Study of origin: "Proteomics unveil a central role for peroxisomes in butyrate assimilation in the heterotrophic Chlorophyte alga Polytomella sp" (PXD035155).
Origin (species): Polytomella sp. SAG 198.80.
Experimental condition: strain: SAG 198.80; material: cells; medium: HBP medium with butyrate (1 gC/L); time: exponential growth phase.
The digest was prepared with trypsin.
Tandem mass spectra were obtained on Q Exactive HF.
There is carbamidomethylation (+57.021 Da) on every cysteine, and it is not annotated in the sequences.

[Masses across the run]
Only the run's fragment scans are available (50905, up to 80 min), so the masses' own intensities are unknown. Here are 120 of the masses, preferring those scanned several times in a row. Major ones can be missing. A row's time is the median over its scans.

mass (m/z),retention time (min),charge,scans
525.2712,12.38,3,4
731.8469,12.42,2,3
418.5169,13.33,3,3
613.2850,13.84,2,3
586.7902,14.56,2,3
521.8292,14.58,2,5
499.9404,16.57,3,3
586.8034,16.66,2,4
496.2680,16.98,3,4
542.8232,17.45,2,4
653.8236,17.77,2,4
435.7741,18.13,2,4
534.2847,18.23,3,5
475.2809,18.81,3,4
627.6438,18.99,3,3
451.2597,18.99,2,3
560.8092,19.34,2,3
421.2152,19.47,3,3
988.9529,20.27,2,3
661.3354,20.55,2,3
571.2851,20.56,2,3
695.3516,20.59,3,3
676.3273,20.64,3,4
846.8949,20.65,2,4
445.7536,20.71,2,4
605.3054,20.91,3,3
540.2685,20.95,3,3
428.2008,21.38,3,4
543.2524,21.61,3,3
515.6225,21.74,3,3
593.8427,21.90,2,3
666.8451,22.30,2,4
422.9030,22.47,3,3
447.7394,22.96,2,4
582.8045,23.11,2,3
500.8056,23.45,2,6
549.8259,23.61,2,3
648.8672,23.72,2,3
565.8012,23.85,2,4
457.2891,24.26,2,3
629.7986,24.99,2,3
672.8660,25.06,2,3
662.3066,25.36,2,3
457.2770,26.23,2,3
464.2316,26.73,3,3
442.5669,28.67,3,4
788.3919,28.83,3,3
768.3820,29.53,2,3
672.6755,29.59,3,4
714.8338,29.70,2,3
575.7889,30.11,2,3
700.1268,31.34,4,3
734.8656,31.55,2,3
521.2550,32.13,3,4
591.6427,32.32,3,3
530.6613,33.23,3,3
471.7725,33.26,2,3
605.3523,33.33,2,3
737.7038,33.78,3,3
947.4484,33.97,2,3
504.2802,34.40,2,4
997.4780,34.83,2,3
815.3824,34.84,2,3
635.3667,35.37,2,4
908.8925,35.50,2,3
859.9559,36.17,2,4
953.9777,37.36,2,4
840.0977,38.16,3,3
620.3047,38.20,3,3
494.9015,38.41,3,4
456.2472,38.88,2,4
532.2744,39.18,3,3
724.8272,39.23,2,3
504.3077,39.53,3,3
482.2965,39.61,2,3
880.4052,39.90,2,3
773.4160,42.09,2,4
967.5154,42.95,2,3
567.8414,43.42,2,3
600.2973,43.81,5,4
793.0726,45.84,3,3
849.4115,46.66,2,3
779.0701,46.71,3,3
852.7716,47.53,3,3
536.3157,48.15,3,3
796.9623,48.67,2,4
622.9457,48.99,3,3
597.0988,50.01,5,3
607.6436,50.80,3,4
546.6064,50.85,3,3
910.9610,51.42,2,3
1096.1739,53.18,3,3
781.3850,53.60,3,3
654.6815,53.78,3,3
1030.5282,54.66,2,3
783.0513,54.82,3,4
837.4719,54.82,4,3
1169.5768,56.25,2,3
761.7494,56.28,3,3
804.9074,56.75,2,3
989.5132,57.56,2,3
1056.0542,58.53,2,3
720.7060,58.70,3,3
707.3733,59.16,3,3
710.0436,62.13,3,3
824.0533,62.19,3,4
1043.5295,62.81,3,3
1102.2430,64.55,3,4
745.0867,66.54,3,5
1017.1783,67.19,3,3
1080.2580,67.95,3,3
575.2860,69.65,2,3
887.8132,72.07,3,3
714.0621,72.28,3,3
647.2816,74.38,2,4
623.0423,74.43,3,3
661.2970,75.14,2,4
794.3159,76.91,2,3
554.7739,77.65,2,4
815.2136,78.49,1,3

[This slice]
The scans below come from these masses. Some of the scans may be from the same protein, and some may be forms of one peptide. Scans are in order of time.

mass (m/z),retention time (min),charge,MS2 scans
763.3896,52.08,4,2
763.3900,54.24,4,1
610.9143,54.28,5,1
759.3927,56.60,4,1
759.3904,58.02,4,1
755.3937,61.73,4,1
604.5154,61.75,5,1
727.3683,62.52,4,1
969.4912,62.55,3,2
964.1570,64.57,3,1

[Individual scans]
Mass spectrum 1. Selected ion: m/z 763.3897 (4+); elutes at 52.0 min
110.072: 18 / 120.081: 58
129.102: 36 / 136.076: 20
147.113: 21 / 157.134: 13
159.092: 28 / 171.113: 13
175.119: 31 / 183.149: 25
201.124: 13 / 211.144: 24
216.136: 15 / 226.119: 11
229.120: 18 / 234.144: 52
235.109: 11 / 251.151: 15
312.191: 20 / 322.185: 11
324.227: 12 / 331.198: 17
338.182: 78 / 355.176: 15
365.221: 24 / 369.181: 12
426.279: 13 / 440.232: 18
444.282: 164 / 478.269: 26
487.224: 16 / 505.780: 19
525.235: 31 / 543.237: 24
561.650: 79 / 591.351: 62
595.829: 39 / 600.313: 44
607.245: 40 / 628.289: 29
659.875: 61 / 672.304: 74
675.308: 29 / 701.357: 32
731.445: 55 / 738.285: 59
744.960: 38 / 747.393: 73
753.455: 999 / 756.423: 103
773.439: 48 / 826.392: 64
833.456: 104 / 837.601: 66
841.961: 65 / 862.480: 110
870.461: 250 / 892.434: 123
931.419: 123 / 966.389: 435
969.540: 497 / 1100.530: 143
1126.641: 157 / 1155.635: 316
Proposed sequence: KDM[+15.9949]TDMLDFAALHNIKPM[+15.9949]IELFPLSK - 0.75 / KDMTDM[+15.9949]LDFAALHNIKPM[+15.9949]IELFPLSK - 0.15
From: Alcohol dehydrogenase-like C-terminal domain-containing protein (PPAR00522_LOCUS15429, A0A7S0V6N0, Polytomella parva)
Ions assigned (best match): 147.113 y1 | 234.144 y2 | 444.282 y4 | 591.351 y5 | 595.829 y10²⁺ | 659.875 y11²⁺ | 773.439 y13²⁺ | 841.961 y14²⁺ | 561.650 y14³⁺ | 969.540 y17²⁺ | 607.245 b5 | 738.285 b6 | 966.389 b8 | 129.102 y1-H2O | 833.456 y14-NH3²⁺ | 226.119 b2-H2O | 543.237 b5-CH4SO | 1100.530 b19-H2O²⁺ | 216.136 a2 | 747.393 p-CH4SO⁴⁺ | 322.185 ALH internal | 487.224 PM[+15.9949]IE internal | 110.072 imm H | 120.081 imm F

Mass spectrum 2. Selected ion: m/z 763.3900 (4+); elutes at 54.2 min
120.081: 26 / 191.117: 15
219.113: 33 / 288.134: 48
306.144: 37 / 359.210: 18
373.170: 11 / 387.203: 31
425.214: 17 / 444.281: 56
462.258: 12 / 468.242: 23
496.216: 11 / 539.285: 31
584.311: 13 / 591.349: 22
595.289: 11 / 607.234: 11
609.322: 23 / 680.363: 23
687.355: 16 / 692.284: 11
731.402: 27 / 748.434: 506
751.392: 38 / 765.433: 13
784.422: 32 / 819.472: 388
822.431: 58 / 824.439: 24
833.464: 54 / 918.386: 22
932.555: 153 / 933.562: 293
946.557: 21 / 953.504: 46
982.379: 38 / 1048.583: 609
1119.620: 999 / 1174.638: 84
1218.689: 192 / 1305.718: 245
Proposed sequence: KDM[+15.9949]TDM[+15.9949]LDFAALHNIKPMIELFPLSK - 0.90
From: Alcohol dehydrogenase-like C-terminal domain-containing protein (PPAR00522_LOCUS15429, A0A7S0V6N0, Polytomella parva)
Ions assigned: 444.281 y4 | 591.349 y5 | 833.464 y7 | 946.557 y8 | 1174.638 y10 | 765.433 y13²⁺ | 607.234 b5 | 982.379 b8 | 918.386 b8-CH4SO | 120.081 imm F
Likely also present: FASVADLAPLLYSR, 2+, precursor 761.92. Ions: 219.113 b2 | 306.144 b3 | 425.214 y3 | 748.434 y6 | 932.555 y8

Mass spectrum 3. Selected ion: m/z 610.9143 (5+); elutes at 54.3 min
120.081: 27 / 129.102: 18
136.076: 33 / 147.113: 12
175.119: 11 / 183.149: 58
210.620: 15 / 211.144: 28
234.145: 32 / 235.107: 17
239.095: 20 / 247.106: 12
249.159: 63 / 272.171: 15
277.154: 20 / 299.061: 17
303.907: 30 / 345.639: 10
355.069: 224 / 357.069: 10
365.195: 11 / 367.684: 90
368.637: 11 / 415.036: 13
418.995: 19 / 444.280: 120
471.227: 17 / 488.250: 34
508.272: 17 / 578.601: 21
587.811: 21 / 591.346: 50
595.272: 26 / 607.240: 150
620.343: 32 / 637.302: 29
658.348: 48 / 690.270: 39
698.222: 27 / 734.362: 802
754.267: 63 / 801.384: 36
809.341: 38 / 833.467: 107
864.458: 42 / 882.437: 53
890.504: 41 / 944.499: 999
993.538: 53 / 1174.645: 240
Same neutral mass as scan 2, at another charge and at about the same time. The peaks in common include that scan's b5, y4, y5, y7 and y10.
Proposed sequence: KDM[+15.9949]TDM[+15.9949]LDFAALHNIKPMIELFPLSK - 0.90
From: Alcohol dehydrogenase-like C-terminal domain-containing protein (PPAR00522_LOCUS15429, A0A7S0V6N0, Polytomella parva)
Ions assigned: 147.113 y1 | 234.145 y2 | 444.280 y4 | 591.346 y5 | 833.467 y7 | 1174.645 y10 | 890.504 y15²⁺ | 607.240 b5 | 754.267 b6 | 129.102 y1-H2O | 690.270 b6-CH4SO | 368.637 b6-H2O²⁺ | 809.341 b14-H2O²⁺ | 471.227 PMIE internal | 120.081 imm F

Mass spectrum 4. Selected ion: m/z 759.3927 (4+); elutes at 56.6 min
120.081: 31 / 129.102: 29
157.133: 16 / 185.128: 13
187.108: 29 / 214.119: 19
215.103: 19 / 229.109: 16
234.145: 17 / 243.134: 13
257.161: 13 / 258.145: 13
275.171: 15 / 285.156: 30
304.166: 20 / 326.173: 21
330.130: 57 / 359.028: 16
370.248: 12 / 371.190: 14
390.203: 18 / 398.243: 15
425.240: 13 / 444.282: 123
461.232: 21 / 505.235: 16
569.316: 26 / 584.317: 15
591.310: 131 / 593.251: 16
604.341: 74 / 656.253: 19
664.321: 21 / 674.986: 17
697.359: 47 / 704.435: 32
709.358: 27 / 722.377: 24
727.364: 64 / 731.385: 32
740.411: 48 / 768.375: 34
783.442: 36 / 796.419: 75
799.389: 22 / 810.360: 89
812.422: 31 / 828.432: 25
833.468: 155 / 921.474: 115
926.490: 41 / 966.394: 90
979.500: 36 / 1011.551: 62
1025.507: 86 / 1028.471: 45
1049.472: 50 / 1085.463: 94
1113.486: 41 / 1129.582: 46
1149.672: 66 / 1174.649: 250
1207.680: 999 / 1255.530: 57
Compared with scan 2, the neutral mass is about 15.99 Da lighter. Recurring here: scan 2's y4, y7 and y10. Shifted by that mass: scan 2's b8 to 966.394.
Proposed sequence: KDMTDM[+15.9949]LDFAALHNIKPMIELFPLSK - 0.50 / KDM[+15.9949]TDMLDFAALHNIKPMIELFPLSK - 0.40
From: Alcohol dehydrogenase-like C-terminal domain-containing protein (PPAR00522_LOCUS15429, A0A7S0V6N0, Polytomella parva)
Ions assigned (best match): 234.145 y2 | 444.282 y4 | 704.435 y6 | 833.468 y7 | 1174.649 y10 | 727.364 y25⁴⁺ | 966.394 b8 | 1255.530 b11 | 810.360 b14²⁺ | 129.102 y1-H2O | 390.203 ELF internal | 120.081 imm F

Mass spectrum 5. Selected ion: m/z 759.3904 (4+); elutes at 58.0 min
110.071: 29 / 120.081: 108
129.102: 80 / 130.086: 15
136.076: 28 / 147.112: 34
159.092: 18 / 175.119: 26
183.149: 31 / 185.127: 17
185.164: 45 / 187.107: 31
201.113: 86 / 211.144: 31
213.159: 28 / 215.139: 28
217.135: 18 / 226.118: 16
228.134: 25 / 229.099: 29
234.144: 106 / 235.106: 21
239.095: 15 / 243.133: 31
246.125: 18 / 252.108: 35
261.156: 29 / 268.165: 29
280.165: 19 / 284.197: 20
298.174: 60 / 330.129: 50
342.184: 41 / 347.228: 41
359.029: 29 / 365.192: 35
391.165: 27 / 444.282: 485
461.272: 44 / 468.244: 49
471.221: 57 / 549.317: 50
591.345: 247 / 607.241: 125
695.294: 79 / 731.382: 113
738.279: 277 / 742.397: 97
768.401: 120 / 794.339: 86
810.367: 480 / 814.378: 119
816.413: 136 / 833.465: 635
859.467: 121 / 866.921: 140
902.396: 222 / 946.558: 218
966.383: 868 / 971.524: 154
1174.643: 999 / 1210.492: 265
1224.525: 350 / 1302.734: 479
Against scan 2, the neutral mass is about 16.00 Da lighter. The peaks in common include scan 2's b5, y4, y5, y7, y8 and y10. Shifted by that mass: scan 2's b8 to 966.383.
Proposed sequence: KDM[+15.9949]TDMLDFAALHNIKPMIELFPLSK - 0.98
From: Alcohol dehydrogenase-like C-terminal domain-containing protein (PPAR00522_LOCUS15429, A0A7S0V6N0, Polytomella parva)
Ions assigned: 147.112 y1 | 234.144 y2 | 347.228 y3 | 444.282 y4 | 591.345 y5 | 833.465 y7 | 946.558 y8 | 1174.643 y10 | 1302.734 y11 | 391.165 b3 | 607.241 b5 | 738.279 b6 | 966.383 b8 | 810.367 b14²⁺ | 866.921 b15²⁺ | 129.102 y1-H2O | 130.086 y1-NH3 | 226.118 b2-H2O | 902.396 b8-CH4SO | 183.149 PL-CO internal | 185.127 AL internal | 211.144 PL internal | 215.139 IE-CO internal | 228.134 NI internal | 229.099 PM internal | 243.133 IE internal | 252.108 HN internal | 280.165 PLS-H2O internal | 298.174 PLS internal | 342.184 PMI internal | 365.192 LHN internal | 731.382 PMIELF internal | 110.071 imm H | 120.081 imm F

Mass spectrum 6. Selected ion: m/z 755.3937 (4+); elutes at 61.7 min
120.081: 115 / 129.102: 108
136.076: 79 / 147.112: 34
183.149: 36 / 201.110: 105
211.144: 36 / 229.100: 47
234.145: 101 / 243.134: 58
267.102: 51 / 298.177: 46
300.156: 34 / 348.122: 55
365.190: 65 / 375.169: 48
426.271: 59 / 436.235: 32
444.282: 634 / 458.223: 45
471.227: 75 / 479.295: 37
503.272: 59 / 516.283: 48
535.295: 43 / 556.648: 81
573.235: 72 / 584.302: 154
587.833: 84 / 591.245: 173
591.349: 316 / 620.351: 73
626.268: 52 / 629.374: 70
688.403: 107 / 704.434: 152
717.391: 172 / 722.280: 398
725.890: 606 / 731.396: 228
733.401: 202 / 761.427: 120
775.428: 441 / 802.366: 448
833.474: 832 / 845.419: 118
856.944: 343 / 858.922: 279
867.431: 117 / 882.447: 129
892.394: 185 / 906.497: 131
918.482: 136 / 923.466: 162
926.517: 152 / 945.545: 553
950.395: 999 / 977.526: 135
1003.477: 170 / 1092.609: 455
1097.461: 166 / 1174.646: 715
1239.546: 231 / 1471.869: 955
Against scan 5, the neutral mass is about 15.99 Da lighter. Shared peaks include that scan's y1, y2, y4, y5, y7 and y10. Shifted by that mass, divided by the ion's charge: that scan's b3 to 375.169, b5 to 591.245, b6 to 722.280, b8 to 950.395, b14²⁺ to 802.366.
Proposed sequence: KDMTDMLDFAALHNIKPMIELFPLSK - 0.99
From: Alcohol dehydrogenase-like C-terminal domain-containing protein (PPAR00522_LOCUS15429, A0A7S0V6N0, Polytomella parva)
Ions assigned: 147.112 y1 | 234.145 y2 | 444.282 y4 | 591.349 y5 | 704.434 y6 | 833.474 y7 | 1174.646 y10 | 587.833 y10²⁺ | 1092.609 y19²⁺ | 375.169 b3 | 591.245 b5 | 722.280 b6 | 950.395 b8 | 1097.461 b9 | 1239.546 b11 | 802.366 b14²⁺ | 129.102 y1-H2O | 426.271 y4-H2O | 573.235 b5-H2O | 183.149 PL-CO internal | 211.144 PL internal | 229.100 PM internal | 243.134 IE internal | 298.177 PLS internal | 348.122 DMT internal | 365.190 LHN internal | 471.227 PMIE internal | 120.081 imm F

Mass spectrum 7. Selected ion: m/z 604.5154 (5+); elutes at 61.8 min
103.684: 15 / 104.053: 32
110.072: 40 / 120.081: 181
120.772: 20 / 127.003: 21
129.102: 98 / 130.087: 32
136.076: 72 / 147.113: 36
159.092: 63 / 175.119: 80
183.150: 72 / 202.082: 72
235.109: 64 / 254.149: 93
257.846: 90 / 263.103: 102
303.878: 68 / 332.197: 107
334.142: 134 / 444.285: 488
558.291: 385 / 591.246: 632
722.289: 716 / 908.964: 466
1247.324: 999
The same neutral mass as scan 6, in a different charge state and at about the same time. The peaks in common include scan 6's b5, b6, y1 and y4.
Proposed sequence: KDMTDMLDFAALHNIKPMIELFPLSK - 0.60
From: Alcohol dehydrogenase-like C-terminal domain-containing protein (PPAR00522_LOCUS15429, A0A7S0V6N0, Polytomella parva), if the peptide is right
Ions assigned: 147.113 y1 | 444.285 y4 | 591.246 b5 | 722.289 b6 | 129.102 y1-H2O | 130.087 y1-NH3 | 235.109 DF-CO internal | 263.103 DF internal | 334.142 DFA internal | 104.053 imm M | 110.072 imm H | 120.081 imm F

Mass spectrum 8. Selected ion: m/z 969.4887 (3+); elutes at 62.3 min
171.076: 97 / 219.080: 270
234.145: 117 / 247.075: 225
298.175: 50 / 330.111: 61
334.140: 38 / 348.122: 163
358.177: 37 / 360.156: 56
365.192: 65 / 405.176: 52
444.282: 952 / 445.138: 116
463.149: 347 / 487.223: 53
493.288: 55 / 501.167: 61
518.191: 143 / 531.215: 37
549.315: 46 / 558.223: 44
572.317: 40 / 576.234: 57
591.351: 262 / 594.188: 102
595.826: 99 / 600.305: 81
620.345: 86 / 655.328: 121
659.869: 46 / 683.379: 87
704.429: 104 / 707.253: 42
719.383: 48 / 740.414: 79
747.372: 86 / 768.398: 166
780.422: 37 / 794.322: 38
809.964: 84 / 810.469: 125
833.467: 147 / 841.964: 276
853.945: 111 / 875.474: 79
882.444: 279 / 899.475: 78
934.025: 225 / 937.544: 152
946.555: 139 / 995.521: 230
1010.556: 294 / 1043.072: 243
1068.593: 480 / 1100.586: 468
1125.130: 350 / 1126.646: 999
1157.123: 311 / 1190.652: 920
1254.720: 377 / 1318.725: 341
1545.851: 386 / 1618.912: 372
Relative to scan 5, the neutral mass is about 128.09 Da lighter. Shared peaks include scan 5's y2, y4, y5, y7 and y8.
Proposed sequence: DMTDMLDFAALHNIKPM[+15.9949]IELFPLSK - 0.99
From: Alcohol dehydrogenase-like C-terminal domain-containing protein (PPAR00522_LOCUS15429, A0A7S0V6N0, Polytomella parva)
Ions assigned: 234.145 y2 | 444.282 y4 | 591.351 y5 | 704.429 y6 | 833.467 y7 | 946.555 y8 | 1190.652 y10 | 595.826 y10²⁺ | 1318.725 y11 | 659.869 y11²⁺ | 1545.851 y13 | 841.964 y14²⁺ | 934.025 y16²⁺ | 1043.072 y18²⁺ | 1100.586 y19²⁺ | 1157.123 y20²⁺ | 247.075 b2 | 348.122 b3 | 463.149 b4 | 594.188 b5 | 1126.646 y10-CH4SO | 809.964 y14-CH4SO²⁺ | 1068.593 y19-CH4SO²⁺ | 1125.130 y20-CH4SO²⁺ | 330.111 b3-H2O | 445.138 b4-H2O | 219.080 a2 | 298.175 PLS internal | 334.140 DFA internal | 358.177 PM[+15.9949]I internal | 360.156 DML internal | 365.192 LHN internal | 405.176 DFAA internal | 487.223 PM[+15.9949]IE internal | 493.288 HNIK internal | 600.305 PM[+15.9949]IEL internal | 747.372 PM[+15.9949]IELF internal | 810.469 y14-CH4SO²⁺ iso1

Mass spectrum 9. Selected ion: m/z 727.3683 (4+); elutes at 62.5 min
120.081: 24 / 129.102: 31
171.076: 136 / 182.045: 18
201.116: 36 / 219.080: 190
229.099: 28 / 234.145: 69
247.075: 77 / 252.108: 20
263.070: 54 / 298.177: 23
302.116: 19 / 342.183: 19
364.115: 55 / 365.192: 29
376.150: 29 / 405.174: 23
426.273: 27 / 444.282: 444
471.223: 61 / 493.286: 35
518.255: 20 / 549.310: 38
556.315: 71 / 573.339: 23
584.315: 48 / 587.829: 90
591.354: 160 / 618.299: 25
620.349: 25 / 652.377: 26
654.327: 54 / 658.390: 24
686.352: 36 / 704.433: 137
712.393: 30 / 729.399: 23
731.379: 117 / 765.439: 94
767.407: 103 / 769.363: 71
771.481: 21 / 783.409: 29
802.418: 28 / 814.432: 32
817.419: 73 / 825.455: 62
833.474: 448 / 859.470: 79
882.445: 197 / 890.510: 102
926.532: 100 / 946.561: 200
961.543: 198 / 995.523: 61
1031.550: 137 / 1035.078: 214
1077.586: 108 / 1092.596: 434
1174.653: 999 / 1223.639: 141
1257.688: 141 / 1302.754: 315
The same neutral mass as scan 8, at another charge and at about the same time. A modification may sit on another residue here, which would move the fragments between the two sites. Recurring here: that scan's y2, y4, y5, y6, y7 and y8.
Proposed sequence: DM[+15.9949]TDMLDFAALHNIKPMIELFPLSK - 0.85 / DMTDM[+15.9949]LDFAALHNIKPMIELFPLSK - 0.10
From: Alcohol dehydrogenase-like C-terminal domain-containing protein (PPAR00522_LOCUS15429, A0A7S0V6N0, Polytomella parva)
Ions assigned (best match): 234.145 y2 | 444.282 y4 | 591.354 y5 | 704.433 y6 | 833.474 y7 | 946.561 y8 | 1174.653 y10 | 587.829 y10²⁺ | 1302.754 y11 | 765.439 y13²⁺ | 556.315 y14³⁺ | 890.510 y15²⁺ | 961.543 y17²⁺ | 1035.078 y18²⁺ | 1092.596 y19²⁺ | 263.070 b2 | 364.115 b3 | 129.102 y1-H2O | 426.273 y4-H2O | 573.339 y5-H2O | 825.455 y14-NH3²⁺ | 219.080 DM-CO internal | 229.099 PM internal | 247.075 DM internal | 252.108 HN internal | 298.177 PLS internal | 342.183 PMI internal | 365.192 LHN internal | 405.174 DFAA internal | 471.223 PMIE internal | 493.286 HNIK internal | 584.315 PMIEL internal | 731.379 PMIELF internal | 120.081 imm F

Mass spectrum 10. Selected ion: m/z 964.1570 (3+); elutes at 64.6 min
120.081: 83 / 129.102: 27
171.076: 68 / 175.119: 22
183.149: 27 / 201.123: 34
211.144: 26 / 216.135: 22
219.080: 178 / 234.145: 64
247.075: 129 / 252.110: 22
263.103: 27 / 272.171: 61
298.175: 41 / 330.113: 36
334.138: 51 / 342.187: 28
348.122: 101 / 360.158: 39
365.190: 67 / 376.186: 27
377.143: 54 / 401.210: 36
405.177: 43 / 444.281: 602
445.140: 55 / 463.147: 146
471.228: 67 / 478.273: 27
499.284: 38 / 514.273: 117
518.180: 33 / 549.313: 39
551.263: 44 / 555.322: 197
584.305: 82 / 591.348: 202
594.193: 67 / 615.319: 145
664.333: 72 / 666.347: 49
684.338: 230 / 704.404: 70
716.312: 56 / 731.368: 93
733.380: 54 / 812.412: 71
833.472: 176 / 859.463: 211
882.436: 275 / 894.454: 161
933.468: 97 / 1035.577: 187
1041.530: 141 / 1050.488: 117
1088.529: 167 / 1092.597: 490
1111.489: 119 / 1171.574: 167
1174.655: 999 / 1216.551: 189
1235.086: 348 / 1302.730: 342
Compared with scan 9, this peptide measures about 15.99 Da lighter. The peaks in common include that scan's y2, y4, y5, y7, y10, y11 and y19²⁺. Shifted by that mass: scan 9's b2 to 247.075, b3 to 348.122.
Proposed sequence: DMTDMLDFAALHNIKPMIELFPLSK - 0.90
From: Alcohol dehydrogenase-like C-terminal domain-containing protein (PPAR00522_LOCUS15429, A0A7S0V6N0, Polytomella parva)
Ions assigned: 234.145 y2 | 444.281 y4 | 591.348 y5 | 833.472 y7 | 1174.655 y10 | 1302.730 y11 | 1092.597 y19²⁺ | 247.075 b2 | 348.122 b3 | 463.147 b4 | 594.193 b5 | 129.102 y1-H2O | 216.135 y2-H2O | 330.113 b3-H2O | 445.140 b4-H2O | 219.080 a2 | 183.149 PL-CO internal | 201.123 LS internal | 211.144 PL internal | 252.110 HN internal | 263.103 DF internal | 298.175 PLS internal | 334.138 DFA internal | 342.187 PMI internal | 360.158 DML internal | 365.190 LHN internal | 376.186 LDF internal | 405.177 DFAA internal | 471.228 PMIE internal | 120.081 imm F

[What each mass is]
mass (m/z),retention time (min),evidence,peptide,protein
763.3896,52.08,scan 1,KDM[+15.9949]TDMLDFAALHNIKPM[+15.9949]IELFPLSK (site uncertain),Alcohol dehydrogenase-like C-terminal domain-containing protein (A0A7S0V6N0)
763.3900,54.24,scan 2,KDM[+15.9949]TDM[+15.9949]LDFAALHNIKPMIELFPLSK,Alcohol dehydrogenase-like C-terminal domain-containing protein (A0A7S0V6N0)
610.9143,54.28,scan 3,KDM[+15.9949]TDM[+15.9949]LDFAALHNIKPMIELFPLSK,Alcohol dehydrogenase-like C-terminal domain-containing protein (A0A7S0V6N0)
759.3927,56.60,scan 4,KDMTDM[+15.9949]LDFAALHNIKPMIELFPLSK (site uncertain),Alcohol dehydrogenase-like C-terminal domain-containing protein (A0A7S0V6N0)
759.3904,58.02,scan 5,KDM[+15.9949]TDMLDFAALHNIKPMIELFPLSK,Alcohol dehydrogenase-like C-terminal domain-containing protein (A0A7S0V6N0)
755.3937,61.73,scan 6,KDMTDMLDFAALHNIKPMIELFPLSK,Alcohol dehydrogenase-like C-terminal domain-containing protein (A0A7S0V6N0)
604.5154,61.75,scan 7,KDMTDMLDFAALHNIKPMIELFPLSK (uncertain),"Alcohol dehydrogenase-like C-terminal domain-containing protein (A0A7S0V6N0), if the peptide is right"
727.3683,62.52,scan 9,DM[+15.9949]TDMLDFAALHNIKPMIELFPLSK (site uncertain),Alcohol dehydrogenase-like C-terminal domain-containing protein (A0A7S0V6N0)
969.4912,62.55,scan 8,DMTDMLDFAALHNIKPM[+15.9949]IELFPLSK,Alcohol dehydrogenase-like C-terminal domain-containing protein (A0A7S0V6N0)
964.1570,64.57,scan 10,DMTDMLDFAALHNIKPMIELFPLSK,Alcohol dehydrogenase-like C-terminal domain-containing protein (A0A7S0V6N0)

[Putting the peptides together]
- Scans 1, 2, 3, 4, 5, 6, 8, 9 and 10: 2 peptides of Alcohol dehydrogenase-like C-terminal domain-containing protein (PPAR00522_LOCUS15429, A0A7S0V6N0, Polytomella parva). These scans cover residues 113-138 of its 140 residues. Scan 7 may belong here too.